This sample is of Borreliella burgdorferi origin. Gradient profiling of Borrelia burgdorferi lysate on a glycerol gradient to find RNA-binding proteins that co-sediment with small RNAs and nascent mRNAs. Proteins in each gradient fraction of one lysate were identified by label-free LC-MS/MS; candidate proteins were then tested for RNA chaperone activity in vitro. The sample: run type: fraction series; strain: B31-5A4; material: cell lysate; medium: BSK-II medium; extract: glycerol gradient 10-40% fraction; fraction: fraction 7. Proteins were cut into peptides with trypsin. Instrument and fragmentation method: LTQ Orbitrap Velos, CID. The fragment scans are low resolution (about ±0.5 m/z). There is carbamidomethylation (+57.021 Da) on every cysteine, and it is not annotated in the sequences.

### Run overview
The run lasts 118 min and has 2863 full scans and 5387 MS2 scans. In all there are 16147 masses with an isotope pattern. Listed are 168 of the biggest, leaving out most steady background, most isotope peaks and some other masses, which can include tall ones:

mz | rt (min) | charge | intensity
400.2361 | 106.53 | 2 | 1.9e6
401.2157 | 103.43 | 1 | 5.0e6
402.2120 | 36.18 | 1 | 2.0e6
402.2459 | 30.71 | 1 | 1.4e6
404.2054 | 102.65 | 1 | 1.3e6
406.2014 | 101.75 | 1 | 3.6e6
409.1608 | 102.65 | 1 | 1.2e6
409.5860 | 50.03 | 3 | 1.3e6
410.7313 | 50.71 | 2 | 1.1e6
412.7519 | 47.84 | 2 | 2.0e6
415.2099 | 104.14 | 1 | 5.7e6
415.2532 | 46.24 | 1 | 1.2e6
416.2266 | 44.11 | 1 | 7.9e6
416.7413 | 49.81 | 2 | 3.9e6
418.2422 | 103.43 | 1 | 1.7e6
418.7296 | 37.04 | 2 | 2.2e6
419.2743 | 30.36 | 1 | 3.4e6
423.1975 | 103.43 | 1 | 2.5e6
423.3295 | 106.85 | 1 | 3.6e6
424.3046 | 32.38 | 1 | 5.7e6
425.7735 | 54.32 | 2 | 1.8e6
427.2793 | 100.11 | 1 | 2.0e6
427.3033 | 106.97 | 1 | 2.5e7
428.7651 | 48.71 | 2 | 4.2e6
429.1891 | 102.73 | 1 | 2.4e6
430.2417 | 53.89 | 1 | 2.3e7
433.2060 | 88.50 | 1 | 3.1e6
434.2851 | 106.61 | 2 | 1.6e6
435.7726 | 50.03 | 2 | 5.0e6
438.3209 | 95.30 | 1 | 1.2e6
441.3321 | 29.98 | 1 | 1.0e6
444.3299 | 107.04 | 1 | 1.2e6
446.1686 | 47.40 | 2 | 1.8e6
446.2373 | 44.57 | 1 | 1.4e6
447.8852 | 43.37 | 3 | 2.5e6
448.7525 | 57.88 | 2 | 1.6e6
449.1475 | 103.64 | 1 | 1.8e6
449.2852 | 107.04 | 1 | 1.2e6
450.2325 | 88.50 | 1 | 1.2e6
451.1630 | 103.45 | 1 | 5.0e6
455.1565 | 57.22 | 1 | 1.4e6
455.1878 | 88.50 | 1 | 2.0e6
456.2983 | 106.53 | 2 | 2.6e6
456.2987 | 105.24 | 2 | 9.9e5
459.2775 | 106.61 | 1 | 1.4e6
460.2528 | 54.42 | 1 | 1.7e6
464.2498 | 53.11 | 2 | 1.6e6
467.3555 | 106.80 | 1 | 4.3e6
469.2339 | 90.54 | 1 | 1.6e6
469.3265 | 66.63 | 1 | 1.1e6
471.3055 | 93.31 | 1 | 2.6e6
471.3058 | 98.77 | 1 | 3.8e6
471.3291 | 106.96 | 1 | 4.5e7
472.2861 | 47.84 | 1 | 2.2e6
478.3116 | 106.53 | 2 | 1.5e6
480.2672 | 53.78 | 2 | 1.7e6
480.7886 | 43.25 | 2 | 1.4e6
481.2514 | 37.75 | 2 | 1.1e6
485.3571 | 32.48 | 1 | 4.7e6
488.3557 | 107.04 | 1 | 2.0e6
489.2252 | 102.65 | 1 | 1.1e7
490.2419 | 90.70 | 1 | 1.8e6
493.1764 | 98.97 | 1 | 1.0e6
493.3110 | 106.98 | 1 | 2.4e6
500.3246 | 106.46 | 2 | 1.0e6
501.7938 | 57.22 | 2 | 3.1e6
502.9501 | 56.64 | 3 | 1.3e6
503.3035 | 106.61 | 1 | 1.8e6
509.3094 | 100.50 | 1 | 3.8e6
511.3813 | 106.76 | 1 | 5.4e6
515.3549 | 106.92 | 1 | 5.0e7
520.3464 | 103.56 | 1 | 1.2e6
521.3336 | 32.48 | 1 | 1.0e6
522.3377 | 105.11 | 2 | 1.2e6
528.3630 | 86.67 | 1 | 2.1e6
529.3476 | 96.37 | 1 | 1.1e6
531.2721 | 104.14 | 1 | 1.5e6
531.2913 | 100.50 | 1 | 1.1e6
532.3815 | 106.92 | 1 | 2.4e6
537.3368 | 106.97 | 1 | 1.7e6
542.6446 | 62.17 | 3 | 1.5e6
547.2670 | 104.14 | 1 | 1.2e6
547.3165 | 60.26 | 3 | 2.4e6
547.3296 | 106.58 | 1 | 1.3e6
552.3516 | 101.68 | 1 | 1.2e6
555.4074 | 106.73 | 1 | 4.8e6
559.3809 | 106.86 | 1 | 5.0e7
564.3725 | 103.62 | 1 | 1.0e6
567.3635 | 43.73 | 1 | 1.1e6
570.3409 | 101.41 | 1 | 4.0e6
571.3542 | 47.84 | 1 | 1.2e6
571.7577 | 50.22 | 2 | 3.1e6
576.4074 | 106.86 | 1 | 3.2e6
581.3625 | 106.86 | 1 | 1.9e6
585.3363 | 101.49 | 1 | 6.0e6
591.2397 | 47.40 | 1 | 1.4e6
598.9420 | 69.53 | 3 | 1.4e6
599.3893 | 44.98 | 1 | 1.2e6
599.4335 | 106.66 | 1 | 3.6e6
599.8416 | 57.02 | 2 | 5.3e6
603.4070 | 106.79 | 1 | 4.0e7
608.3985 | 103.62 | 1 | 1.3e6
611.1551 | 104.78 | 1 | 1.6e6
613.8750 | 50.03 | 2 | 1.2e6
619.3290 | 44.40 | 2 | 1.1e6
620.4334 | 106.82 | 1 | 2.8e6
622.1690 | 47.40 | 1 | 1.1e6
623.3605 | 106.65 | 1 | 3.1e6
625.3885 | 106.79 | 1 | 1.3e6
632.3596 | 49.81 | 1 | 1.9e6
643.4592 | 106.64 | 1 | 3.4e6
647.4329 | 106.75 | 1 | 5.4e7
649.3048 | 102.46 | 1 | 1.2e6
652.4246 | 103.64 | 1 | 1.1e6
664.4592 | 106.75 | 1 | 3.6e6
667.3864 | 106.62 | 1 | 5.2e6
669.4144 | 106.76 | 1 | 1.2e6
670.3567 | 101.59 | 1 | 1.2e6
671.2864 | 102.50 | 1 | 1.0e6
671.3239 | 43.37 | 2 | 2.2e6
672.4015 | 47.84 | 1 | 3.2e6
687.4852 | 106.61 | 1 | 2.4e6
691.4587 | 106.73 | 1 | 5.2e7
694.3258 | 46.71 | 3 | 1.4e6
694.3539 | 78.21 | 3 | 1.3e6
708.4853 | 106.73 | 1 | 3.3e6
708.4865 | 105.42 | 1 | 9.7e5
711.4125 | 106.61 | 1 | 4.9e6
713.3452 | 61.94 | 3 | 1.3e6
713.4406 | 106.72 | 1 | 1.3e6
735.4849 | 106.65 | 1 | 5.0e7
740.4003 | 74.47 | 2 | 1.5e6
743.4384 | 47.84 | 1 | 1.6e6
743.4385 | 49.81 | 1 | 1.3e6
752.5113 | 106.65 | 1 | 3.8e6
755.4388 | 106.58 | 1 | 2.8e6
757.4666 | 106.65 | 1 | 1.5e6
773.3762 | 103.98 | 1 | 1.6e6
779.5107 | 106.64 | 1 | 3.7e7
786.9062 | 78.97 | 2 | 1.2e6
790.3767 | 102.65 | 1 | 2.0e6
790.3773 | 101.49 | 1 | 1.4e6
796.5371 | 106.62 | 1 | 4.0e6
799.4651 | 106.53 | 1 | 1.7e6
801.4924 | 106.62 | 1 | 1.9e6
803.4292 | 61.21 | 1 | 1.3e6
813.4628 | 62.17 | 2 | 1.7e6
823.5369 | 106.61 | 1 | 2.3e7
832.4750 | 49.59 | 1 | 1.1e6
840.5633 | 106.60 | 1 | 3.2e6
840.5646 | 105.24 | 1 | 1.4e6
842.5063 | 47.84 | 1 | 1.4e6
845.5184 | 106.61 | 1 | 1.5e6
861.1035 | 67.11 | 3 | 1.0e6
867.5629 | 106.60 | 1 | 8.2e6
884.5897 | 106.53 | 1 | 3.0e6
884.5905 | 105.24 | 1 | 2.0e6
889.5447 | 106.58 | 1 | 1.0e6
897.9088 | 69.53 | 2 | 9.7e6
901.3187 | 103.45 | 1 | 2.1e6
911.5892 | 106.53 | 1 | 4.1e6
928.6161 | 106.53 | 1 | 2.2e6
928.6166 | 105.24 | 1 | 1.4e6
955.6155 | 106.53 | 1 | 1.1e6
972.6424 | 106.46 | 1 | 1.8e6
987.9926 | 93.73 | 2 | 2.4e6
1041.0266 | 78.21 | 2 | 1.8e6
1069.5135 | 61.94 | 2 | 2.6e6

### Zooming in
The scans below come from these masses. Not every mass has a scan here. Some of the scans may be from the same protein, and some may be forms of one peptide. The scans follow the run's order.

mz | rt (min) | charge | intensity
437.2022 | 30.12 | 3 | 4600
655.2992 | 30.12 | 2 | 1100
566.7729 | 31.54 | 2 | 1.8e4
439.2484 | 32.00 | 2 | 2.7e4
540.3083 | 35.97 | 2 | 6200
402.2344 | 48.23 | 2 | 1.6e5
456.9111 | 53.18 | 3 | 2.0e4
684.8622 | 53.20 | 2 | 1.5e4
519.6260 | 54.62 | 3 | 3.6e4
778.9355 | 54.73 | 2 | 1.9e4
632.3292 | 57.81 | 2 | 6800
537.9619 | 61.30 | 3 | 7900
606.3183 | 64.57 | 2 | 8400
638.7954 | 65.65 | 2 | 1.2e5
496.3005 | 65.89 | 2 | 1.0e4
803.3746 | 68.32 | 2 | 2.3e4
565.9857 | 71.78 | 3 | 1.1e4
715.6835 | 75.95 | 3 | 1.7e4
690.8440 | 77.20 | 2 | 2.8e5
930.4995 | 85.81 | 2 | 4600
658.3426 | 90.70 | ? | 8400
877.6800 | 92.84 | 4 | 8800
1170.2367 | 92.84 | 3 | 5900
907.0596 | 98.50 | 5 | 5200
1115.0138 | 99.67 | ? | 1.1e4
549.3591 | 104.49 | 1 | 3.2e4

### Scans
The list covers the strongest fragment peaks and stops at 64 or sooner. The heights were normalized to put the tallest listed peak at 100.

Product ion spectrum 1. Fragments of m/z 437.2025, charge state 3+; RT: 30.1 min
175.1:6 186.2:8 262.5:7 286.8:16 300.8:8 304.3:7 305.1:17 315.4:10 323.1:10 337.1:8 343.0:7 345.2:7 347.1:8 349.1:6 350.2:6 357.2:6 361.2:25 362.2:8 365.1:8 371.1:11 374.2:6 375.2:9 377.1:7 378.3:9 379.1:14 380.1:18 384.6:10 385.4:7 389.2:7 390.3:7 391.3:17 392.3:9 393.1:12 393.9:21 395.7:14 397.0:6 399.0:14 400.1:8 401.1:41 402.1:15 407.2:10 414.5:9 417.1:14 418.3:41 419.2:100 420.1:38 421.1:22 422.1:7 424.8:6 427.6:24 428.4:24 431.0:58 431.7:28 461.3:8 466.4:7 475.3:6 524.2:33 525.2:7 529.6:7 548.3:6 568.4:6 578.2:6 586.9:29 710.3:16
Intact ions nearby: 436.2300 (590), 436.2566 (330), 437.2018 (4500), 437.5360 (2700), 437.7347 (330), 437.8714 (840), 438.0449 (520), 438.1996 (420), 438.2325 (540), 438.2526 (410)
Peptide call: HNKGYGEYGER (99%)
Fragment ions:
175.1 6 y1+
186.2 8 ?
262.5 7 ?
286.8 16 ?
300.8 8 b5++
304.3 7 y2+
305.1 17 ?
315.4 10 ?
323.1 10 ?
337.1 8 ?
343.0 7 ?
345.2 7 ?
347.1 8 ?
349.1 6 ?
350.2 6 ?
357.2 6 ?
361.2 25 y3+
362.2 8 ?
365.1 8 ?
371.1 11 ?
374.2 6 ?
375.2 9 ?
377.1 7 ?
378.3 9 ?
379.1 14 ?
380.1 18 b3+
384.6 10 ?
385.4 7 ?
389.2 7 ?
390.3 7 ?
391.3 17 ?
392.3 9 ?
393.1 12 ?
393.9 21 b7++
395.7 14 ?
397.0 6 ?
399.0 14 ?
400.1 8 ?
401.1 41 ?
402.1 15 ?
407.2 10 ?
414.5 9 ?
417.1 14 ?
418.3 41 ?
419.2 100 b4-H2O+
420.1 38 b4-H2O+ isotope
421.1 22 ?
422.1 7 ?
424.8 6 ?
427.6 24 ?
428.4 24 ?
431.0 58 ?
431.7 28 ?
461.3 8 ?
466.4 7 ?
475.3 6 b8++
524.2 33 y4+
525.2 7 y4+ isotope
529.6 7 ?
548.3 6 ?
568.4 6 b10++
578.2 6 ?
586.9 29 y10++
710.3 16 y6+

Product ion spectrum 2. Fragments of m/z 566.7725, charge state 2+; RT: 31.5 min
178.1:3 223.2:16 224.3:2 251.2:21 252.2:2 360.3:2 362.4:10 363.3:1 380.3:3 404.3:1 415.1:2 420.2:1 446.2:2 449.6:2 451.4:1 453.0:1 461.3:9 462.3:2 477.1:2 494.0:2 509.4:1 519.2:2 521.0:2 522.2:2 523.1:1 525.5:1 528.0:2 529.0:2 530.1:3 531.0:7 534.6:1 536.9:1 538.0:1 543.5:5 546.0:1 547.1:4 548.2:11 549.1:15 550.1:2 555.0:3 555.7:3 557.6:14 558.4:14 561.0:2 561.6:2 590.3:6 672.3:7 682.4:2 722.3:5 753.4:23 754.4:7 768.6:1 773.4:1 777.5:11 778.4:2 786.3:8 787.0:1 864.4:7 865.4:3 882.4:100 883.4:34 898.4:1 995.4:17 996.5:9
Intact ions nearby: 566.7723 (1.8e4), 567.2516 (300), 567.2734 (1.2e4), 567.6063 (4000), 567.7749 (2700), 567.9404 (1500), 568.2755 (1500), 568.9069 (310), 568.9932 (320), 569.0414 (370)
Peptide call: HIEYETANR (99%)
Fragment ions:
178.1 3 ?
223.2 16 a2+
224.3 2 ?
251.2 21 b2+
252.2 2 ?
360.3 2 ?
362.4 10 ?
363.3 1 ?
380.3 3 b3+
404.3 1 ?
415.1 2 ?
420.2 1 ?
446.2 2 ?
449.6 2 ?
451.4 1 ?
453.0 1 ?
461.3 9 y4+
462.3 2 y4+ isotope
477.1 2 ?
494.0 2 ?
509.4 1 ?
519.2 2 ?
521.0 2 ?
522.2 2 ?
523.1 1 ?
525.5 1 ?
528.0 2 ?
529.0 2 ?
530.1 3 ?
531.0 7 ?
534.6 1 ?
536.9 1 ?
538.0 1 ?
543.5 5 ?
546.0 1 ?
547.1 4 ?
548.2 11 ?
549.1 15 ?
550.1 2 ?
555.0 3 ?
555.7 3 ?
557.6 14 precursor-H2O++
558.4 14 ?
561.0 2 ?
561.6 2 ?
590.3 6 y5+
672.3 7 b5+
682.4 2 ?
722.3 5 ?
753.4 23 y6+
754.4 7 y6+ isotope
768.6 1 ?
773.4 1 ?
777.5 11 ?
778.4 2 ?
786.3 8 ?
787.0 1 ?
864.4 7 y7-H2O+
865.4 3 ?
882.4 100 y7+
883.4 34 y7+ isotope
898.4 1 ?
995.4 17 y8+
996.5 9 y8+ isotope

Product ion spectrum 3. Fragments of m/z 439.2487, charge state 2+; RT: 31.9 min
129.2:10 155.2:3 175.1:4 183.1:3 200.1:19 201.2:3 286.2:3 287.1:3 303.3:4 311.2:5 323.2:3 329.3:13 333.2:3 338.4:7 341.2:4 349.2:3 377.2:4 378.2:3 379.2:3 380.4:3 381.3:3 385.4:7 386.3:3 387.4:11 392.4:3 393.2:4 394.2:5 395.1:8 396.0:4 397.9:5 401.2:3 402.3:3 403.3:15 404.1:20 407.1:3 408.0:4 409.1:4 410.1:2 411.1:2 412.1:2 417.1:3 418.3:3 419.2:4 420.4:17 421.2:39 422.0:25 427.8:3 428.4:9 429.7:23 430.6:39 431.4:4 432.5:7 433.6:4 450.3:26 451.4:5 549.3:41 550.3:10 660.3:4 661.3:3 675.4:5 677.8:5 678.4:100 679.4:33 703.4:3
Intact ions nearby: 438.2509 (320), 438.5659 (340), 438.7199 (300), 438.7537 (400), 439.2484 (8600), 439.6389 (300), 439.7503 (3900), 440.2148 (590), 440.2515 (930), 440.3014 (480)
Peptide call: AKEVFQR (99%)
Fragment ions:
129.2 10 ?
155.2 3 ?
175.1 4 y1+
183.1 3 b2-NH3+
200.1 19 b2+
201.2 3 ?
286.2 3 y2-NH3+
287.1 3 ?
303.3 4 y2+
311.2 5 b3-H2O+
323.2 3 ?
329.3 13 b3+
333.2 3 ?
338.4 7 ?
341.2 4 ?
349.2 3 ?
377.2 4 ?
378.2 3 ?
379.2 3 ?
380.4 3 ?
381.3 3 ?
385.4 7 ?
386.3 3 ?
387.4 11 ?
392.4 3 ?
393.2 4 ?
394.2 5 ?
395.1 8 ?
396.0 4 ?
397.9 5 ?
401.2 3 ?
402.3 3 ?
403.3 15 ?
404.1 20 y6++
407.1 3 ?
408.0 4 ?
409.1 4 ?
410.1 2 ?
411.1 2 ?
412.1 2 ?
417.1 3 ?
418.3 3 ?
419.2 4 ?
420.4 17 ?
421.2 39 ?
422.0 25 ?
427.8 3 ?
428.4 9 b4+
429.7 23 ?
430.6 39 precursor-H2O++
431.4 4 ?
432.5 7 ?
433.6 4 ?
450.3 26 y3+
451.4 5 y3+ isotope
549.3 41 y4+
550.3 10 y4+ isotope
660.3 4 y5-H2O+
661.3 3 ?
675.4 5 ?
677.8 5 ?
678.4 100 y5+
679.4 33 y5+ isotope
703.4 3 b6+

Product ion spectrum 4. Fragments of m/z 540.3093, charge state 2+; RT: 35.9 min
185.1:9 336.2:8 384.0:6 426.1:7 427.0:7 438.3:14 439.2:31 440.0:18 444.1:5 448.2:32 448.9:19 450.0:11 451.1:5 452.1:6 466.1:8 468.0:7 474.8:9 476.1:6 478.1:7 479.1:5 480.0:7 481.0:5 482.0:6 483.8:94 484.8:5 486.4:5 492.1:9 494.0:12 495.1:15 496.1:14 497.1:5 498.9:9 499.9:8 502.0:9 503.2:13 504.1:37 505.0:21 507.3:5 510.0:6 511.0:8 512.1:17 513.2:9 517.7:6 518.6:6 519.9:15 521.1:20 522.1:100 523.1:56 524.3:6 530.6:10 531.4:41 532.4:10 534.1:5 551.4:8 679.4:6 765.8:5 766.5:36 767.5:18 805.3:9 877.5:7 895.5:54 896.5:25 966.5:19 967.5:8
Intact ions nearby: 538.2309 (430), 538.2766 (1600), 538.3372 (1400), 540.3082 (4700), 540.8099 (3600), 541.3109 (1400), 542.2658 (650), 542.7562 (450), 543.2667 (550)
Peptide call: IAESQLYKK (99%)
Fragment ions:
185.1 9 b2+
336.2 8 ?
384.0 6 ?
426.1 7 ?
427.0 7 ?
438.3 14 y3+
439.2 31 ?
440.0 18 ?
444.1 5 ?
448.2 32 y7++
448.9 19 ?
450.0 11 ?
451.1 5 ?
452.1 6 ?
466.1 8 ?
468.0 7 ?
474.8 9 ?
476.1 6 ?
478.1 7 ?
479.1 5 ?
480.0 7 ?
481.0 5 ?
482.0 6 ?
483.8 94 y8++
484.8 5 ?
486.4 5 ?
492.1 9 ?
494.0 12 ?
495.1 15 ?
496.1 14 ?
497.1 5 ?
498.9 9 ?
499.9 8 ?
502.0 9 ?
503.2 13 ?
504.1 37 ?
505.0 21 ?
507.3 5 ?
510.0 6 ?
511.0 8 ?
512.1 17 b5-NH3+
513.2 9 ?
517.7 6 ?
518.6 6 ?
519.9 15 ?
521.1 20 ?
522.1 100 ?
523.1 56 ?
524.3 6 ?
530.6 10 ?
531.4 41 precursor-H2O++
532.4 10 ?
534.1 5 ?
551.4 8 y4+
679.4 6 y5+
765.8 5 ?
766.5 36 y6+
767.5 18 y6+ isotope
805.3 9 b7+
877.5 7 y7-H2O+
895.5 54 y7+
896.5 25 y7+ isotope
966.5 19 y8+
967.5 8 y8+ isotope

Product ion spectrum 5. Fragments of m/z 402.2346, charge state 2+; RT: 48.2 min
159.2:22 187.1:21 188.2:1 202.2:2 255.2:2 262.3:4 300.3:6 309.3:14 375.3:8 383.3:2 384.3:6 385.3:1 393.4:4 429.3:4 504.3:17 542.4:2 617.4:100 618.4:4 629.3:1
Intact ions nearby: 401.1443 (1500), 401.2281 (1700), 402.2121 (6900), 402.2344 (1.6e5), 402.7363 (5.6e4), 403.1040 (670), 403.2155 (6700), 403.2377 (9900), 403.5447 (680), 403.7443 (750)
Peptide call: SVLELSR (99%)
Fragment ions:
159.2 22 a2+
187.1 21 b2+
188.2 1 ?
202.2 2 ?
255.2 2 ?
262.3 4 y2+
300.3 6 b3+
309.3 14 y5++
375.3 8 y3+
383.3 2 ?
384.3 6 ?
385.3 1 ?
393.4 4 precursor-H2O++
429.3 4 b4+
504.3 17 y4+
542.4 2 b5+
617.4 100 y5+
618.4 4 y5+ isotope
629.3 1 b6+

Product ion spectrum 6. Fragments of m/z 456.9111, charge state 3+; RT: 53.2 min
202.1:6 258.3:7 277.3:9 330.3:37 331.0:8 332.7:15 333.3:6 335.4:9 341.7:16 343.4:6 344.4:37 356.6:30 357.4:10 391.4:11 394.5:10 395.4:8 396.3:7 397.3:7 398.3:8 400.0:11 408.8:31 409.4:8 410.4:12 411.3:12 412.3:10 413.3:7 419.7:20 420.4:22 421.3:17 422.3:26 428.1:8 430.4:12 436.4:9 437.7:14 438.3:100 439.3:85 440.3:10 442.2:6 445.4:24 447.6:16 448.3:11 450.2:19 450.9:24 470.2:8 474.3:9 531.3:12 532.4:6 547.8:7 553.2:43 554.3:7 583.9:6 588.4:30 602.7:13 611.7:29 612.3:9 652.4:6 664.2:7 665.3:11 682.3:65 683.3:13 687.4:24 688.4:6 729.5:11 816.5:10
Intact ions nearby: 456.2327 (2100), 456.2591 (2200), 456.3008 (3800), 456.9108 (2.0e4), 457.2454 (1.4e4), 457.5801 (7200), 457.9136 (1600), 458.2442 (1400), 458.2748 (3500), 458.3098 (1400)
Peptide call: KTTVTGVEMFQK (99%)
Fragment ions:
202.1 6 a2+
258.3 7 ?
277.3 9 y4++
330.3 37 ?
331.0 8 ?
332.7 15 ?
333.3 6 ?
335.4 9 b7-H2O++
341.7 16 y5++
343.4 6 ?
344.4 37 b7++
356.6 30 ?
357.4 10 ?
391.4 11 y6++
394.5 10 ?
395.4 8 ?
396.3 7 ?
397.3 7 ?
398.3 8 ?
400.0 11 ?
408.8 31 b8++
409.4 8 ?
410.4 12 ?
411.3 12 ?
412.3 10 ?
413.3 7 ?
419.7 20 y7++
420.4 22 ?
421.3 17 ?
422.3 26 y3+
428.1 8 ?
430.4 12 b4+
436.4 9 ?
437.7 14 ?
438.3 100 ?
439.3 85 ?
440.3 10 ?
442.2 6 ?
445.4 24 ?
447.6 16 ?
448.3 11 ?
450.2 19 ?
450.9 24 precursor-H2O+++
470.2 8 y8++
474.3 9 b9++
531.3 12 b5+
532.4 6 ?
547.8 7 b10++
553.2 43 y4+
554.3 7 y4+ isotope
583.9 6 ?
588.4 30 b6+
602.7 13 ?
611.7 29 ?
612.3 9 ?
652.4 6 ?
664.2 7 y5-H2O+
665.3 11 y5-NH3+
682.3 65 y5+
683.3 13 y5+ isotope
687.4 24 b7+
688.4 6 b7+ isotope
729.5 11 ?
816.5 10 b8+

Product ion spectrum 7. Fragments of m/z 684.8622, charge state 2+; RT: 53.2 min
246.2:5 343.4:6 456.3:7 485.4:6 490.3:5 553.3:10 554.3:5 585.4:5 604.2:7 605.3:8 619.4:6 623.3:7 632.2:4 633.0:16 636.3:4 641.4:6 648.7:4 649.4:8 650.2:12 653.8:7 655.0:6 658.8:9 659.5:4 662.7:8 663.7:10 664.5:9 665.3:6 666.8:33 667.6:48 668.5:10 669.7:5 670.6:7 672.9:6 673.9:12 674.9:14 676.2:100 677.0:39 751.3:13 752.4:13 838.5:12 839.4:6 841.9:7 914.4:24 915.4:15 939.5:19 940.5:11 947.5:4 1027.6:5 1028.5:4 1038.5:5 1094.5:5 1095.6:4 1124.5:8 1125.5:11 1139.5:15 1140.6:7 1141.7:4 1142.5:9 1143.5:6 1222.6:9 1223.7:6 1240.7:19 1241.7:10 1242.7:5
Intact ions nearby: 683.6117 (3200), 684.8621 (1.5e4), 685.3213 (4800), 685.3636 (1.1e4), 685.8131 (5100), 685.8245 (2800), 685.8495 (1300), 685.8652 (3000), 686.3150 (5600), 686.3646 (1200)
Peptide call: KTTVTGVEMFQK (99%)
Fragment ions:
246.2 5 ?
343.4 6 ?
456.3 7 ?
485.4 6 ?
490.3 5 ?
553.3 10 y4+
554.3 5 y4+ isotope
585.4 5 ?
604.2 7 ?
605.3 8 ?
619.4 6 ?
623.3 7 ?
632.2 4 ?
633.0 16 ?
636.3 4 ?
641.4 6 ?
648.7 4 ?
649.4 8 ?
650.2 12 ?
653.8 7 ?
655.0 6 ?
658.8 9 ?
659.5 4 a7+
662.7 8 ?
663.7 10 ?
664.5 9 ?
665.3 6 ?
666.8 33 ?
667.6 48 ?
668.5 10 ?
669.7 5 ?
670.6 7 ?
672.9 6 ?
673.9 12 ?
674.9 14 ?
676.2 100 precursor-H2O++
677.0 39 ?
751.3 13 ?
752.4 13 ?
838.5 12 y7+
839.4 6 y7+ isotope
841.9 7 ?
914.4 24 ?
915.4 15 ?
939.5 19 y8+
940.5 11 y8+ isotope
947.5 4 b9+
1027.6 5 ?
1028.5 4 ?
1038.5 5 y9+
1094.5 5 b10+
1095.6 4 b10+ isotope
1124.5 8 ?
1125.5 11 ?
1139.5 15 y10+
1140.6 7 y10+ isotope
1141.7 4 ?
1142.5 9 ?
1143.5 6 ?
1222.6 9 b11+
1223.7 6 ?
1240.7 19 y11+
1241.7 10 y11+ isotope
1242.7 5 ?

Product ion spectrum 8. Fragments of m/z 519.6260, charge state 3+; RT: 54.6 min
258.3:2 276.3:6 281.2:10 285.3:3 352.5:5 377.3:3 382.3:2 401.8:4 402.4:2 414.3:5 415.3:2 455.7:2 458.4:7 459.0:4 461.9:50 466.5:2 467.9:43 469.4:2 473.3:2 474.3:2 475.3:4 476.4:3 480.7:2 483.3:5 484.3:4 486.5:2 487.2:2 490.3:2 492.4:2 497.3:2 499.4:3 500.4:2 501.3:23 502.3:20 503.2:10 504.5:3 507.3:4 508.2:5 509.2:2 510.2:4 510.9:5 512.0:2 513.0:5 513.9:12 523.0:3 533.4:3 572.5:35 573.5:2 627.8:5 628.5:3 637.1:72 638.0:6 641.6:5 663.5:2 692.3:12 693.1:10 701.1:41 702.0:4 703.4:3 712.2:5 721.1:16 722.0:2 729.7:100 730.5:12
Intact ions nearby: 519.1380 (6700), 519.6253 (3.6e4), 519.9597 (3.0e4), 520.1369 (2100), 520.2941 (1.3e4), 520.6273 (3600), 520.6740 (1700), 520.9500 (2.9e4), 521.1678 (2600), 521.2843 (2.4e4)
Peptide call: VGQEVEIVGIKETR (99%)
Fragment ions:
258.3 2 ?
276.3 6 y2+
281.2 10 ?
285.3 3 b3+
352.5 5 ?
377.3 3 ?
382.3 2 ?
401.8 4 ?
402.4 2 ?
414.3 5 b4+
415.3 2 ?
455.7 2 ?
458.4 7 ?
459.0 4 ?
461.9 50 ?
466.5 2 ?
467.9 43 y12+++
469.4 2 ?
473.3 2 ?
474.3 2 ?
475.3 4 ?
476.4 3 ?
480.7 2 ?
483.3 5 ?
484.3 4 ?
486.5 2 ?
487.2 2 ?
490.3 2 ?
492.4 2 ?
497.3 2 ?
499.4 3 ?
500.4 2 ?
501.3 23 ?
502.3 20 ?
503.2 10 ?
504.5 3 ?
507.3 4 ?
508.2 5 ?
509.2 2 ?
510.2 4 ?
510.9 5 ?
512.0 2 ?
513.0 5 ?
513.9 12 ?
523.0 3 ?
533.4 3 y4+
572.5 35 y10++
573.5 2 ?
627.8 5 ?
628.5 3 ?
637.1 72 y11++
638.0 6 ?
641.6 5 ?
663.5 2 ?
692.3 12 b13++ or y12-H2O++
693.1 10 ?
701.1 41 y12++
702.0 4 ?
703.4 3 ?
712.2 5 ?
721.1 16 ?
722.0 2 ?
729.7 100 y13++
730.5 12 ?

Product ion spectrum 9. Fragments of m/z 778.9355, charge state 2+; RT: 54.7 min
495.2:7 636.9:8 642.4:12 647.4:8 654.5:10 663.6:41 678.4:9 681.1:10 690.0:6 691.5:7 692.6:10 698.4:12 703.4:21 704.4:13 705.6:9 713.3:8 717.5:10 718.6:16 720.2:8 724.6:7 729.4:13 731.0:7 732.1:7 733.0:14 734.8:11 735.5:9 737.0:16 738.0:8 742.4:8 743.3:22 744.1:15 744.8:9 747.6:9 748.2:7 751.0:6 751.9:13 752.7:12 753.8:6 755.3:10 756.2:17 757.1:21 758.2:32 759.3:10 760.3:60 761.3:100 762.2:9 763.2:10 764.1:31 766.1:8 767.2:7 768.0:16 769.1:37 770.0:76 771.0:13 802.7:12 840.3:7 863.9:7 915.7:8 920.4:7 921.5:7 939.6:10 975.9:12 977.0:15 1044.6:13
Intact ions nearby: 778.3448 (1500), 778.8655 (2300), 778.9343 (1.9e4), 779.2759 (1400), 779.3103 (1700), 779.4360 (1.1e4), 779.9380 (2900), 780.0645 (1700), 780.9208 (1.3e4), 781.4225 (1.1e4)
Peptide call: VGQEVEIVGIKETR (99%)
Fragment ions:
495.2 7 b5-H2O+
636.9 8 ?
642.4 12 b6+
647.4 8 ?
654.5 10 ?
663.6 41 ?
678.4 9 ?
681.1 10 ?
690.0 6 ?
691.5 7 ?
692.6 10 ?
698.4 12 ?
703.4 21 y6+
704.4 13 ?
705.6 9 ?
713.3 8 ?
717.5 10 ?
718.6 16 ?
720.2 8 ?
724.6 7 ?
729.4 13 y13++
731.0 7 ?
732.1 7 ?
733.0 14 ?
734.8 11 ?
735.5 9 ?
737.0 16 ?
738.0 8 ?
742.4 8 ?
743.3 22 ?
744.1 15 ?
744.8 9 ?
747.6 9 ?
748.2 7 ?
751.0 6 ?
751.9 13 ?
752.7 12 ?
753.8 6 ?
755.3 10 b7+
756.2 17 ?
757.1 21 ?
758.2 32 ?
759.3 10 ?
760.3 60 ?
761.3 100 ?
762.2 9 ?
763.2 10 ?
764.1 31 ?
766.1 8 ?
767.2 7 ?
768.0 16 ?
769.1 37 ?
770.0 76 precursor-H2O++
771.0 13 ?
802.7 12 y7+
840.3 7 ?
863.9 7 ?
915.7 8 y8+
920.4 7 ?
921.5 7 ?
939.6 10 ?
975.9 12 ?
977.0 15 ?
1044.6 13 y9+

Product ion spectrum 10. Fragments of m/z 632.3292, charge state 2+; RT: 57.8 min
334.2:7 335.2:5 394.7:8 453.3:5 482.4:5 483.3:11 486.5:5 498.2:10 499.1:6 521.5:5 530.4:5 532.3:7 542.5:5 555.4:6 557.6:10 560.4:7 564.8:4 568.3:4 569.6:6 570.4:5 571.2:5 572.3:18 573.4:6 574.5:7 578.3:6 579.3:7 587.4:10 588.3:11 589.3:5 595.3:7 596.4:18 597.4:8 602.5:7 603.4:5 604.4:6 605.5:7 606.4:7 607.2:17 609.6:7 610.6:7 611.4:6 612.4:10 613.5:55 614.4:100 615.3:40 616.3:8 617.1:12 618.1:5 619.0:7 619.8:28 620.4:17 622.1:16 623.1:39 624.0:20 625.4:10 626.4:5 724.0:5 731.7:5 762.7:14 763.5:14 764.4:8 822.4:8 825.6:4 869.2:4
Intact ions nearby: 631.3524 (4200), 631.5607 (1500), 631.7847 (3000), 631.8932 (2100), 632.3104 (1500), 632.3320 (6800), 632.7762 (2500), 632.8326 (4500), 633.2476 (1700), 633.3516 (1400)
Peptide call: no reliable match

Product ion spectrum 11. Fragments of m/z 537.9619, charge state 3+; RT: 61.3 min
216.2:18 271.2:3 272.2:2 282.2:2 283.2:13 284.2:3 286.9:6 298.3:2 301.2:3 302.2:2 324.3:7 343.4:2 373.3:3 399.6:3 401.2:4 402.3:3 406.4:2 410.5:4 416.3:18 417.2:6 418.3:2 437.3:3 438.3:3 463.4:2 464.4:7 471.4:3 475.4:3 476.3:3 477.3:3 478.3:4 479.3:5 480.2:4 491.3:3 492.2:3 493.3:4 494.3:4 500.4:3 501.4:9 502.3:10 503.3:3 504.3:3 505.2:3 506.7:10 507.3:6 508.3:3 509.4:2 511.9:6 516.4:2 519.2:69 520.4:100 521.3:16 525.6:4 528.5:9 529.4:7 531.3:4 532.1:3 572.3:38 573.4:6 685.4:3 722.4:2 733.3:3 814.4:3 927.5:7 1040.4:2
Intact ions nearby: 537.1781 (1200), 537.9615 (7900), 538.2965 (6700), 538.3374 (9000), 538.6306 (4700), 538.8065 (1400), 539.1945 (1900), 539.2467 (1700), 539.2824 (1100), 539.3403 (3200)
Peptide call: ANRVDLEEIPTNIK (80%)
Fragment ions:
216.2 18 ?
271.2 3 ?
272.2 2 ?
282.2 2 ?
283.2 13 ?
284.2 3 ?
286.9 6 ?
298.3 2 ?
301.2 3 ?
302.2 2 ?
324.3 7 ?
343.4 2 ?
373.3 3 ?
399.6 3 ?
401.2 4 ?
402.3 3 ?
406.4 2 ?
410.5 4 ?
416.3 18 ?
417.2 6 ?
418.3 2 ?
437.3 3 ?
438.3 3 ?
463.4 2 ?
464.4 7 ?
471.4 3 ?
475.4 3 y4+
476.3 3 ?
477.3 3 ?
478.3 4 ?
479.3 5 ?
480.2 4 ?
491.3 3 ?
492.2 3 ?
493.3 4 ?
494.3 4 ?
500.4 3 ?
501.4 9 ?
502.3 10 ?
503.3 3 ?
504.3 3 ?
505.2 3 ?
506.7 10 ?
507.3 6 ?
508.3 3 ?
509.4 2 ?
511.9 6 ?
516.4 2 ?
519.2 69 ?
520.4 100 ?
521.3 16 ?
525.6 4 ?
528.5 9 y9++ or a5+
529.4 7 ?
531.3 4 ?
532.1 3 ?
572.3 38 y5+
573.4 6 y5+ isotope
685.4 3 y6+
722.4 2 ?
733.3 3 ?
814.4 3 y7+
927.5 7 b8+
1040.4 2 b9+

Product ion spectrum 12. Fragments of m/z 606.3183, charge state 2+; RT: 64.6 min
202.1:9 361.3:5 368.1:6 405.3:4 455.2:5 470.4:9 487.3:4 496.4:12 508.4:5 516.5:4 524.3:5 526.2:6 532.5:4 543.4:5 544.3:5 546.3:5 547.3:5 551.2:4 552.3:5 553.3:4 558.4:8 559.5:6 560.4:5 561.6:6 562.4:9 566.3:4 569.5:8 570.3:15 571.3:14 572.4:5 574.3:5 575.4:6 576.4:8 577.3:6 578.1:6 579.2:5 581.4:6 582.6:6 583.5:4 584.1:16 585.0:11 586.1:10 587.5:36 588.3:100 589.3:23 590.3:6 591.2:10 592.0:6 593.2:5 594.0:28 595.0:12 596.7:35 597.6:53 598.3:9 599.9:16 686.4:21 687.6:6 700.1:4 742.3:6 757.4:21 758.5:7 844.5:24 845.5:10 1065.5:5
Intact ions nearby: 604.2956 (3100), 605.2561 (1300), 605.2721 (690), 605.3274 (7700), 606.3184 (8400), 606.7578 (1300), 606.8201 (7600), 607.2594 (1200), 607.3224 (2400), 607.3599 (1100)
Peptide call: YGFSADTPIIK (99%)
Fragment ions:
202.1 9 ?
361.3 5 ?
368.1 6 b3+
405.3 4 ?
455.2 5 b4+
470.4 9 y4+
487.3 4 ?
496.4 12 y9++
508.4 5 ?
516.5 4 ?
524.3 5 ?
526.2 6 b5+
532.5 4 ?
543.4 5 ?
544.3 5 ?
546.3 5 ?
547.3 5 ?
551.2 4 ?
552.3 5 ?
553.3 4 ?
558.4 8 ?
559.5 6 ?
560.4 5 ?
561.6 6 ?
562.4 9 ?
566.3 4 ?
569.5 8 ?
570.3 15 ?
571.3 14 ?
572.4 5 ?
574.3 5 ?
575.4 6 ?
576.4 8 ?
577.3 6 ?
578.1 6 ?
579.2 5 ?
581.4 6 ?
582.6 6 ?
583.5 4 ?
584.1 16 ?
585.0 11 ?
586.1 10 ?
587.5 36 ?
588.3 100 ?
589.3 23 ?
590.3 6 ?
591.2 10 ?
592.0 6 ?
593.2 5 ?
594.0 28 ?
595.0 12 ?
596.7 35 ?
597.6 53 precursor-H2O++
598.3 9 ?
599.9 16 ?
686.4 21 y6+
687.6 6 y6+ isotope
700.1 4 ?
742.3 6 b7+
757.4 21 y7+
758.5 7 y7+ isotope
844.5 24 y8+
845.5 10 y8+ isotope
1065.5 5 b10+

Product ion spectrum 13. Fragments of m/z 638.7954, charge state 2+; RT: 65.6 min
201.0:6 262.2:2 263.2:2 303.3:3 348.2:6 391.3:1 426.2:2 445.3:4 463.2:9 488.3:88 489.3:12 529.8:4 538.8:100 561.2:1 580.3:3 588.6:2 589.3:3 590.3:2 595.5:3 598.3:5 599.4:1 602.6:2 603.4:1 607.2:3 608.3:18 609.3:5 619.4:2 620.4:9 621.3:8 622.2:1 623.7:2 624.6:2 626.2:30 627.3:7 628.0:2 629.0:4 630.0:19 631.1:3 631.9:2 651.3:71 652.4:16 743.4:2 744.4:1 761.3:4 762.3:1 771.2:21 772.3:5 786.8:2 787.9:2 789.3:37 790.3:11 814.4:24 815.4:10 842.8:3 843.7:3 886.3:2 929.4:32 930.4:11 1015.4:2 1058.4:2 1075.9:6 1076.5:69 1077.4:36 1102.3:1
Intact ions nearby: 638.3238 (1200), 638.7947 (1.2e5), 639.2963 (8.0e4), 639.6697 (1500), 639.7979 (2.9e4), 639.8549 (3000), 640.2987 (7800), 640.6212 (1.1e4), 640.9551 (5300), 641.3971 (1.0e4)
Peptide call: SIFDYYPESR (99%)
Fragment ions:
201.0 6 b2+
262.2 2 y2+
263.2 2 ?
303.3 3 ?
348.2 6 b3+
391.3 1 ?
426.2 2 ?
445.3 4 b4-H2O+
463.2 9 b4+
488.3 88 y4+
489.3 12 y4+ isotope
529.8 4 y8-H2O++
538.8 100 y8++
561.2 1 ?
580.3 3 ?
588.6 2 ?
589.3 3 ?
590.3 2 ?
595.5 3 y9++
598.3 5 a5+
599.4 1 ?
602.6 2 ?
603.4 1 ?
607.2 3 ?
608.3 18 b5-H2O+
609.3 5 b5-H2O+ isotope
619.4 2 ?
620.4 9 ?
621.3 8 ?
622.2 1 ?
623.7 2 ?
624.6 2 ?
626.2 30 b5+
627.3 7 b5+ isotope
628.0 2 ?
629.0 4 ?
630.0 19 precursor-H2O++
631.1 3 ?
631.9 2 ?
651.3 71 y5+
652.4 16 y5+ isotope
743.4 2 ?
744.4 1 ?
761.3 4 a6+
762.3 1 ?
771.2 21 b6-H2O+
772.3 5 ?
786.8 2 ?
787.9 2 ?
789.3 37 b6+
790.3 11 b6+ isotope
814.4 24 y6+
815.4 10 y6+ isotope
842.8 3 ?
843.7 3 ?
886.3 2 ?
929.4 32 y7+
930.4 11 y7+ isotope
1015.4 2 b8+
1058.4 2 ?
1075.9 6 ?
1076.5 69 y8+
1077.4 36 y8+ isotope
1102.3 1 ?

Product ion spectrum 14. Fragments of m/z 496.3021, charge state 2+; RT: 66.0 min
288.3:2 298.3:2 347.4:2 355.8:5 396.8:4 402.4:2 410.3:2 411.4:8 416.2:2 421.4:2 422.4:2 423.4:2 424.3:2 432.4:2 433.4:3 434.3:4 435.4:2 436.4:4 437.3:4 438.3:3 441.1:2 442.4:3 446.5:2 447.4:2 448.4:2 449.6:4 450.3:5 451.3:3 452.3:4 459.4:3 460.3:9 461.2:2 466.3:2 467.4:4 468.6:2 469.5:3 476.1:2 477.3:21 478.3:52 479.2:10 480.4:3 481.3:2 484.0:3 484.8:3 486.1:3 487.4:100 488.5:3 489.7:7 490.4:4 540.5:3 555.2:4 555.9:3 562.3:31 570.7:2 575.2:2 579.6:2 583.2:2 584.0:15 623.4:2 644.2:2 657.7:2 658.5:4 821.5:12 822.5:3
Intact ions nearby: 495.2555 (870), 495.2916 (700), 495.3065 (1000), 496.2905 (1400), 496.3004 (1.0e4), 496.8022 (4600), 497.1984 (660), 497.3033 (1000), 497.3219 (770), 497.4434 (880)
Peptide call: AVYGSILLR (80%)
Fragment ions:
288.3 2 ?
298.3 2 ?
347.4 2 ?
355.8 5 ?
396.8 4 ?
402.4 2 ?
410.3 2 ?
411.4 8 y7++
416.2 2 ?
421.4 2 ?
422.4 2 ?
423.4 2 ?
424.3 2 ?
432.4 2 ?
433.4 3 ?
434.3 4 ?
435.4 2 ?
436.4 4 ?
437.3 4 ?
438.3 3 ?
441.1 2 ?
442.4 3 ?
446.5 2 ?
447.4 2 ?
448.4 2 ?
449.6 4 ?
450.3 5 ?
451.3 3 ?
452.3 4 ?
459.4 3 ?
460.3 9 b5-H2O+
461.2 2 b5-H2O+ isotope
466.3 2 ?
467.4 4 ?
468.6 2 ?
469.5 3 ?
476.1 2 ?
477.3 21 ?
478.3 52 b5+
479.2 10 b5+ isotope
480.4 3 ?
481.3 2 ?
484.0 3 ?
484.8 3 ?
486.1 3 ?
487.4 100 precursor-H2O++
488.5 3 ?
489.7 7 ?
490.4 4 ?
540.5 3 ?
555.2 4 ?
555.9 3 ?
562.3 31 ?
570.7 2 ?
575.2 2 ?
579.6 2 ?
583.2 2 ?
584.0 15 ?
623.4 2 ?
644.2 2 ?
657.7 2 ?
658.5 4 y6+
821.5 12 y7+
822.5 3 y7+ isotope

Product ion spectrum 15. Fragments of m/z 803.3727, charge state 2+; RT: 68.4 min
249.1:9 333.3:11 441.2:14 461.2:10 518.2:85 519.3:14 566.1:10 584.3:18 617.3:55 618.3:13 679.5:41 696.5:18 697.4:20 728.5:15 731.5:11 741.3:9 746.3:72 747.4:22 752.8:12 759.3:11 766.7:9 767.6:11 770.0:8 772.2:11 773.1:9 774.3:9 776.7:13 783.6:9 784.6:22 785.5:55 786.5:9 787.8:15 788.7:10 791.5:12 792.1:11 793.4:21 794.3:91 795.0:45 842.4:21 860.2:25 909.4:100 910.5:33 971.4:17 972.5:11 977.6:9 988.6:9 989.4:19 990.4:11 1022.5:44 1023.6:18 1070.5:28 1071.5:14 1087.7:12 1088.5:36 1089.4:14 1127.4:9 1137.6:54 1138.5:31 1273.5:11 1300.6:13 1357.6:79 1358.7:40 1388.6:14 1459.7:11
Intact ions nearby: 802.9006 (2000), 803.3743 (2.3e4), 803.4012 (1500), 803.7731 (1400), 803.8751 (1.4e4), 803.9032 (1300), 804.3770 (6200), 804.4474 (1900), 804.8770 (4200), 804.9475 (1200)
Peptide call: TFGYDLYEVGQDAK (99%)
Fragment ions:
249.1 9 b2+
333.3 11 y3+
441.2 14 a4+
461.2 10 y4+
518.2 85 y5+
519.3 14 y5+ isotope
566.1 10 b5-H2O+
584.3 18 b5+
617.3 55 y6+
618.3 13 y6+ isotope
679.5 41 y12++
696.5 18 ?
697.4 20 b6+
728.5 15 ?
731.5 11 ?
741.3 9 ?
746.3 72 y7+
747.4 22 y7+ isotope
752.8 12 y13++
759.3 11 ?
766.7 9 ?
767.6 11 ?
770.0 8 ?
772.2 11 ?
773.1 9 ?
774.3 9 ?
776.7 13 ?
783.6 9 ?
784.6 22 ?
785.5 55 ?
786.5 9 ?
787.8 15 ?
788.7 10 ?
791.5 12 ?
792.1 11 ?
793.4 21 ?
794.3 91 precursor-H2O++
795.0 45 ?
842.4 21 b7-H2O+
860.2 25 b7+
909.4 100 y8+
910.5 33 y8+ isotope
971.4 17 b8-H2O+
972.5 11 b8-H2O+ isotope
977.6 9 ?
988.6 9 ?
989.4 19 b8+
990.4 11 b8+ isotope
1022.5 44 y9+
1023.6 18 y9+ isotope
1070.5 28 b9-H2O+
1071.5 14 b9-H2O+ isotope
1087.7 12 ?
1088.5 36 b9+
1089.4 14 b9+ isotope
1127.4 9 b10-H2O+
1137.6 54 y10+
1138.5 31 y10+ isotope
1273.5 11 b11+
1300.6 13 y11+
1357.6 79 y12+
1358.7 40 y12+ isotope
1388.6 14 b12+
1459.7 11 b13+

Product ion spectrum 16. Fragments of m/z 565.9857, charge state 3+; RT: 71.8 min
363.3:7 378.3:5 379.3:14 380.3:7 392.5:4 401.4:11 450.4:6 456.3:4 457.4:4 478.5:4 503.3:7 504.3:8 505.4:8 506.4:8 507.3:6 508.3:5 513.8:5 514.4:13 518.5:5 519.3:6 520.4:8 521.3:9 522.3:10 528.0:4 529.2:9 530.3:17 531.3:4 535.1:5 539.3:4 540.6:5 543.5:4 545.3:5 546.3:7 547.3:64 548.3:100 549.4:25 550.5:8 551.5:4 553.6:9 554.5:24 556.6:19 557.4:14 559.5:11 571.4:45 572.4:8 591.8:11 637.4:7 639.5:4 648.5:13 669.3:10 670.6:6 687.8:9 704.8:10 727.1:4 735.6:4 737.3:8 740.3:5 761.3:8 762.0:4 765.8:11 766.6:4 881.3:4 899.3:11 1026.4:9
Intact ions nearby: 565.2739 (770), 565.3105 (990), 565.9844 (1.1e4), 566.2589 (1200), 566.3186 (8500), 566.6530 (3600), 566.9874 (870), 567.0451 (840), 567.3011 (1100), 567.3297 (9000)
Peptide call: ILEQGQAGDNVGLLLR (99%)
Fragment ions:
363.3 7 ?
378.3 5 ?
379.3 14 ?
380.3 7 ?
392.5 4 ?
401.4 11 y3+
450.4 6 y8++
456.3 4 ?
457.4 4 ?
478.5 4 ?
503.3 7 ?
504.3 8 ?
505.4 8 ?
506.4 8 ?
507.3 6 ?
508.3 5 ?
513.8 5 ?
514.4 13 y4+ or y10++
518.5 5 ?
519.3 6 ?
520.4 8 ?
521.3 9 ?
522.3 10 ?
528.0 4 ?
529.2 9 ?
530.3 17 ?
531.3 4 ?
535.1 5 ?
539.3 4 ?
540.6 5 ?
543.5 4 ?
545.3 5 ?
546.3 7 ?
547.3 64 ?
548.3 100 ?
549.4 25 ?
550.5 8 ?
551.5 4 ?
553.6 9 ?
554.5 24 b11-H2O++ or y5-NH3+
556.6 19 ?
557.4 14 ?
559.5 11 ?
571.4 45 y5+
572.4 8 y5+ isotope
591.8 11 b12++
637.4 7 ?
639.5 4 ?
648.5 13 b13++
669.3 10 b6+
670.6 6 ?
687.8 9 ?
704.8 10 b14++
727.1 4 ?
735.6 4 y14++
737.3 8 ?
740.3 5 b7+
761.3 8 b15++
762.0 4 ?
765.8 11 ?
766.6 4 ?
881.3 4 ?
899.3 11 ?
1026.4 9 b10+

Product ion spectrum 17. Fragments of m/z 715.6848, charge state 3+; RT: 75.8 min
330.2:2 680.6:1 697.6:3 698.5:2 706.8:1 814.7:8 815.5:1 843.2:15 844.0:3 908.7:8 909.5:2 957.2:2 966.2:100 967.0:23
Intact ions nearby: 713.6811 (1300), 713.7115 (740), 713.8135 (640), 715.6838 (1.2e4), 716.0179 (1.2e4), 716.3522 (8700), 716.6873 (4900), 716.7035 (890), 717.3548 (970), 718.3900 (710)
Peptide call: TIDMGPAVISMHSPMEITSK (90%)
Fragment ions:
330.2 2 b3+
680.6 1 ?
697.6 3 ?
698.5 2 ?
706.8 1 ?
814.7 8 y15++
815.5 1 ?
843.2 15 y16++
844.0 3 ?
908.7 8 y17++
909.5 2 ?
957.2 2 ?
966.2 100 y18++
967.0 23 ?

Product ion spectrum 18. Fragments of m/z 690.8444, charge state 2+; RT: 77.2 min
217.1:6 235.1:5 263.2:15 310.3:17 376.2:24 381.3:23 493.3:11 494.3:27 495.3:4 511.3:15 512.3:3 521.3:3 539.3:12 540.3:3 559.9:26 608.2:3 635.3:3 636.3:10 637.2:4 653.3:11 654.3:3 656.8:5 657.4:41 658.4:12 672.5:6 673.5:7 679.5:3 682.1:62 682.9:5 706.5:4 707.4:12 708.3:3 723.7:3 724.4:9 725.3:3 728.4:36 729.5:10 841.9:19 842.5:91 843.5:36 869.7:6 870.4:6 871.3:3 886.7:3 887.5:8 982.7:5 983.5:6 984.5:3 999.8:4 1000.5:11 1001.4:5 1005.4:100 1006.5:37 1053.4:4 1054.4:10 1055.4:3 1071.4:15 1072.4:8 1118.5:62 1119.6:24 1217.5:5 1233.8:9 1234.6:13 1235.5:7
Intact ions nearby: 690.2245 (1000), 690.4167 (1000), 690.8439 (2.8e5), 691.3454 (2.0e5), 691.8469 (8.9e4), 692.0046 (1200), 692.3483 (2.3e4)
Peptide call: FDLYNAYLAYK (99%)
Fragment ions:
217.1 6 ?
235.1 5 a2+
263.2 15 b2+
310.3 17 y2+
376.2 24 b3+
381.3 23 y3+
493.3 11 ?
494.3 27 y4+
495.3 4 y4+ isotope
511.3 15 a4+
512.3 3 ?
521.3 3 b4-H2O+
539.3 12 b4+
540.3 3 b4+ isotope
559.9 26 y9++
608.2 3 ?
635.3 3 b5-H2O+
636.3 10 b5-NH3+
637.2 4 b5-NH3+ isotope
653.3 11 b5+
654.3 3 b5+ isotope
656.8 5 ?
657.4 41 y5+
658.4 12 y5+ isotope
672.5 6 ?
673.5 7 ?
679.5 3 ?
682.1 62 precursor-H2O++
682.9 5 ?
706.5 4 ?
707.4 12 b6-NH3+
708.3 3 b6-NH3+ isotope
723.7 3 ?
724.4 9 b6+
725.3 3 b6+ isotope
728.4 36 y6+
729.5 10 y6+ isotope
841.9 19 ?
842.5 91 y7+
843.5 36 y7+ isotope
869.7 6 ?
870.4 6 b7-NH3+
871.3 3 b7-NH3+ isotope
886.7 3 ?
887.5 8 b7+
982.7 5 ?
983.5 6 b8-NH3+
984.5 3 b8-NH3+ isotope
999.8 4 ?
1000.5 11 b8+
1001.4 5 b8+ isotope
1005.4 100 y8+
1006.5 37 y8+ isotope
1053.4 4 ?
1054.4 10 ?
1055.4 3 ?
1071.4 15 ?
1072.4 8 ?
1118.5 62 y9+
1119.6 24 y9+ isotope
1217.5 5 b10-NH3+
1233.8 9 y10+
1234.6 13 b10+
1235.5 7 b10+ isotope

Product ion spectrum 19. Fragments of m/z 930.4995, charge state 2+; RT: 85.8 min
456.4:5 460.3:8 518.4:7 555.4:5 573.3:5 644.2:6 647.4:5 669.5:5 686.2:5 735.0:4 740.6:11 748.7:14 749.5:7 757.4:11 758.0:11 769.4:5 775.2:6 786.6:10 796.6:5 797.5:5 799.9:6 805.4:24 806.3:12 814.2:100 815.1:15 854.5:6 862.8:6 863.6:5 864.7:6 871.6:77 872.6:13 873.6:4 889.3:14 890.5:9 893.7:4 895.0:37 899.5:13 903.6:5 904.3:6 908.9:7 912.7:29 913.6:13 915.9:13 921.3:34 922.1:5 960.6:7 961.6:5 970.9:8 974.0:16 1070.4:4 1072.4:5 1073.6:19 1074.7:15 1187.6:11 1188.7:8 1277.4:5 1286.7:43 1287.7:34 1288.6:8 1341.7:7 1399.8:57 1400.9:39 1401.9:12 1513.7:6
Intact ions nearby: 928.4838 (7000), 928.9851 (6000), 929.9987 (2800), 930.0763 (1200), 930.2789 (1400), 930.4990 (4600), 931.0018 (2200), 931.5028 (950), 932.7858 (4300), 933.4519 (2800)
Peptide call: KEFIEQNALNVINLDV as its M+1 isotope (99%)
Fragment ions:
456.4 5 ?
460.3 8 y4+
518.4 7 b4+
555.4 5 y5-H2O+
573.3 5 y5+
644.2 6 ?
647.4 5 b5+
669.5 5 ?
686.2 5 ?
735.0 4 ?
740.6 11 ?
748.7 14 ?
749.5 7 ?
757.4 11 b6-H2O+
758.0 11 ?
769.4 5 y7-NH3+
775.2 6 ?
786.6 10 y7+
796.6 5 ?
797.5 5 ?
799.9 6 ?
805.4 24 ?
806.3 12 ?
814.2 100 b14++
815.1 15 ?
854.5 6 ?
862.8 6 ?
863.6 5 ?
864.7 6 ?
871.6 77 b15++
872.6 13 ?
873.6 4 ?
889.3 14 b7+
890.5 9 b7+ isotope
893.7 4 ?
895.0 37 ?
899.5 13 y8+
903.6 5 ?
904.3 6 ?
908.9 7 ?
912.7 29 ?
913.6 13 ?
915.9 13 ?
921.3 34 precursor-H2O++
922.1 5 ?
960.6 7 b8+
961.6 5 b8+ isotope
970.9 8 ?
974.0 16 ?
1070.4 4 ?
1072.4 5 ?
1073.6 19 b9+
1074.7 15 b9+ isotope
1187.6 11 b10+
1188.7 8 b10+ isotope
1277.4 5 ?
1286.7 43 b11+
1287.7 34 b11+ isotope
1288.6 8 ?
1341.7 7 y12+
1399.8 57 b12+
1400.9 39 b12+ isotope
1401.9 12 ?
1513.7 6 b13+

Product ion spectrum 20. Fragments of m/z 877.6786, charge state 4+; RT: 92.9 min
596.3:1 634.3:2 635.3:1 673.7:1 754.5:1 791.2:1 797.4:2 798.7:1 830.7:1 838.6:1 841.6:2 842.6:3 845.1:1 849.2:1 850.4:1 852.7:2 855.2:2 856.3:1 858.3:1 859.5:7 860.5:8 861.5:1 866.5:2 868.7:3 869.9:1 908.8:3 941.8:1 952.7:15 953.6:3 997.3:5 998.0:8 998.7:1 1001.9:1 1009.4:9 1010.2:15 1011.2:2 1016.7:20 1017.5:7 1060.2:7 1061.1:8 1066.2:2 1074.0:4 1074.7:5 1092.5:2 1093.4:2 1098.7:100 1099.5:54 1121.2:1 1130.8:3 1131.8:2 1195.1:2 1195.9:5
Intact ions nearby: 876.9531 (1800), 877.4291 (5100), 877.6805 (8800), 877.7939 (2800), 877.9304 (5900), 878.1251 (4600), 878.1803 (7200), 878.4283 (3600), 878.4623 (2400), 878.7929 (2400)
Peptide call: TIDMGPAVISMHSPMEITSKFDLYNAYLAYK as its M+1 isotope (60%); alternatively TIDMGPAVISMHSPMEITSKFDLYN[Deamidated]AYLAYK (10%)
The extra dalton could be deamidation or an isotope peak.
Fragment ions, taking the likeliest candidate:
596.3 1 ?
634.3 2 ?
635.3 1 ?
673.7 1 ?
754.5 1 ?
791.2 1 ?
797.4 2 ?
798.7 1 ?
830.7 1 ?
838.6 1 ?
841.6 2 ?
842.6 3 y7+
845.1 1 ?
849.2 1 ?
850.4 1 ?
852.7 2 ?
855.2 2 ?
856.3 1 ?
858.3 1 ?
859.5 7 ?
860.5 8 ?
861.5 1 ?
866.5 2 ?
868.7 3 ?
869.9 1 ?
908.8 3 ?
941.8 1 ?
952.7 15 ?
953.6 3 ?
997.3 5 y26+++
998.0 8 ?
998.7 1 ?
1001.9 1 ?
1009.4 9 ?
1010.2 15 y27-H2O+++
1011.2 2 ?
1016.7 20 y27+++
1017.5 7 ?
1060.2 7 ?
1061.1 8 ?
1066.2 2 ?
1074.0 4 ?
1074.7 5 ?
1092.5 2 ?
1093.4 2 ?
1098.7 100 y29+++ or b11-H2O+
1099.5 54 ?
1121.2 1 ?
1130.8 3 ?
1131.8 2 ?
1195.1 2 ?
1195.9 5 ?

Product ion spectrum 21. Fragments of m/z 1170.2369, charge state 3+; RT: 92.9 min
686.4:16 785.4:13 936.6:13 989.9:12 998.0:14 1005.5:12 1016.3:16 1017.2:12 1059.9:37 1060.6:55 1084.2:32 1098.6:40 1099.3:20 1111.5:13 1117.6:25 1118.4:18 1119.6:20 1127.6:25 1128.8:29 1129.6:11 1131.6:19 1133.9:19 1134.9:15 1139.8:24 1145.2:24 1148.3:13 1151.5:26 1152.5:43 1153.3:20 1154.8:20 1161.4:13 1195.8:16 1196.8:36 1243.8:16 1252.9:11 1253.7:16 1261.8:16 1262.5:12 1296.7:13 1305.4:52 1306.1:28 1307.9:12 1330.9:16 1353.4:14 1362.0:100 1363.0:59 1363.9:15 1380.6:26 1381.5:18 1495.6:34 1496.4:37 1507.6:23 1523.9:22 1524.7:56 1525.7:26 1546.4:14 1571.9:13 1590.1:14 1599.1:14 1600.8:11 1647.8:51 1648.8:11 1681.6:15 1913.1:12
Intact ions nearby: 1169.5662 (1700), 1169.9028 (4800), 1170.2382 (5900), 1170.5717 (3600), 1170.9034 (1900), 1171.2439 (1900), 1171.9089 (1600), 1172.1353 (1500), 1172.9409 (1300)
Peptide call: TIDMGPAVISMHSPMEITSKFDLYNAYLAYK as its M+2 isotope (80%); alternatively TIDMGPAVISMHSPMEITSKFDLYN[Deamidated]AYLAYK as its M+1 isotope (10%)
The extra dalton could be deamidation or an isotope peak.
Fragment ions, taking the likeliest candidate:
686.4 16 b7+
785.4 13 b8+
936.6 13 ?
989.9 12 ?
998.0 14 ?
1005.5 12 y8+
1016.3 16 y27+++
1017.2 12 ?
1059.9 37 y28+++
1060.6 55 ?
1084.2 32 y18++
1098.6 40 y29+++ or b11-H2O+
1099.3 20 ?
1111.5 13 ?
1117.6 25 ?
1118.4 18 ?
1119.6 20 ?
1127.6 25 y19++
1128.8 29 b21-H2O++
1129.6 11 ?
1131.6 19 ?
1133.9 19 ?
1134.9 15 ?
1139.8 24 ?
1145.2 24 ?
1148.3 13 ?
1151.5 26 ?
1152.5 43 ?
1153.3 20 ?
1154.8 20 ?
1161.4 13 ?
1195.8 16 ?
1196.8 36 ?
1243.8 16 ?
1252.9 11 ?
1253.7 16 b12+
1261.8 16 y21++
1262.5 12 ?
1296.7 13 ?
1305.4 52 y22++
1306.1 28 ?
1307.9 12 ?
1330.9 16 ?
1353.4 14 ?
1362.0 100 y23++
1363.0 59 ?
1363.9 15 ?
1380.6 26 y11+
1381.5 18 y11+ isotope
1495.6 34 y26++
1496.4 37 ?
1507.6 23 b27++
1523.9 22 y27++
1524.7 56 ?
1525.7 26 ?
1546.4 14 ?
1571.9 13 ?
1590.1 14 ?
1599.1 14 b29++
1600.8 11 ?
1647.8 51 ?
1648.8 11 ?
1681.6 15 ?
1913.1 12 ?

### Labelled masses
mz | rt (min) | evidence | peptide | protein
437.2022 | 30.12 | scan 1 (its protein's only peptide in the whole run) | HNKGYGEYGER | bpuR (rests on one peptide)
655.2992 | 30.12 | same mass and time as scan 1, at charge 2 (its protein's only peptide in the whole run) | HNKGYGEYGER | bpuR (rests on one peptide)
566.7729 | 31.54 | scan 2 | HIEYETANR | tuf
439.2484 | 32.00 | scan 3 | AKEVFQR | tuf
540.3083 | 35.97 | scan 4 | IAESQLYKK | BB_D21
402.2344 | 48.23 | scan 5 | SVLELSR | BB_D21
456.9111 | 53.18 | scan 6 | KTTVTGVEMFQK | tuf
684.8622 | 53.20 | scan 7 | KTTVTGVEMFQK | tuf
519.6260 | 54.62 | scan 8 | VGQEVEIVGIKETR | tuf
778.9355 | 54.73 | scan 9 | VGQEVEIVGIKETR | tuf
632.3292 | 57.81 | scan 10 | unknown | -
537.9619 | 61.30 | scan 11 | ANRVDLEEIPTNIK (uncertain) | lon1, if the peptide is right
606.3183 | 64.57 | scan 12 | YGFSADTPIIK | tuf
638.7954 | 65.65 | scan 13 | SIFDYYPESR | BB_D21
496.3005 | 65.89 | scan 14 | AVYGSILLR (uncertain) | lon1, if the peptide is right
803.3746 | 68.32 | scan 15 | TFGYDLYEVGQDAK | BB_D21
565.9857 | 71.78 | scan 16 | ILEQGQAGDNVGLLLR | tuf
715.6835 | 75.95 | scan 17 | TIDMGPAVISMHSPMEITSK | apeA
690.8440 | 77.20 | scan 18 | FDLYNAYLAYK | apeA
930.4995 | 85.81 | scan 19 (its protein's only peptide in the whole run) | KEFIEQNALNVINLDV as its M+1 isotope | gyrB (rests on one peptide)
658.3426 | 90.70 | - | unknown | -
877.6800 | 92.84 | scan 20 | TIDMGPAVISMHSPMEITSKFDLYNAYLAYK as its M+1 isotope (uncertain) | apeA, if the peptide is right
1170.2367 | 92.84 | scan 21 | TIDMGPAVISMHSPMEITSKFDLYNAYLAYK as its M+2 isotope (uncertain) | apeA
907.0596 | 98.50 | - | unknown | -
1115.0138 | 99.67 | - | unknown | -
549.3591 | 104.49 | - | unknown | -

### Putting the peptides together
- Scans 2, 3, 6, 7, 8, 9, 12 and 16: 6 peptides of Elongation factor Tu (tuf, P50062). These scans cover residues 2-8, 68-76, 161-171 and 240-281 of its 394 residues.
- Scans 4, 5, 13 and 15: 4 peptides of Uncharacterized protein BBD21 (BB_D21, P70843). These scans cover residues 200-239 of its 246 residues.
- Scans 17, 18 and 21: 3 peptides of Probable M18 family aminopeptidase 1 (apeA, P0C925). These scans cover residues 423-453 of its 458 residues. Scan 20 may belong here too.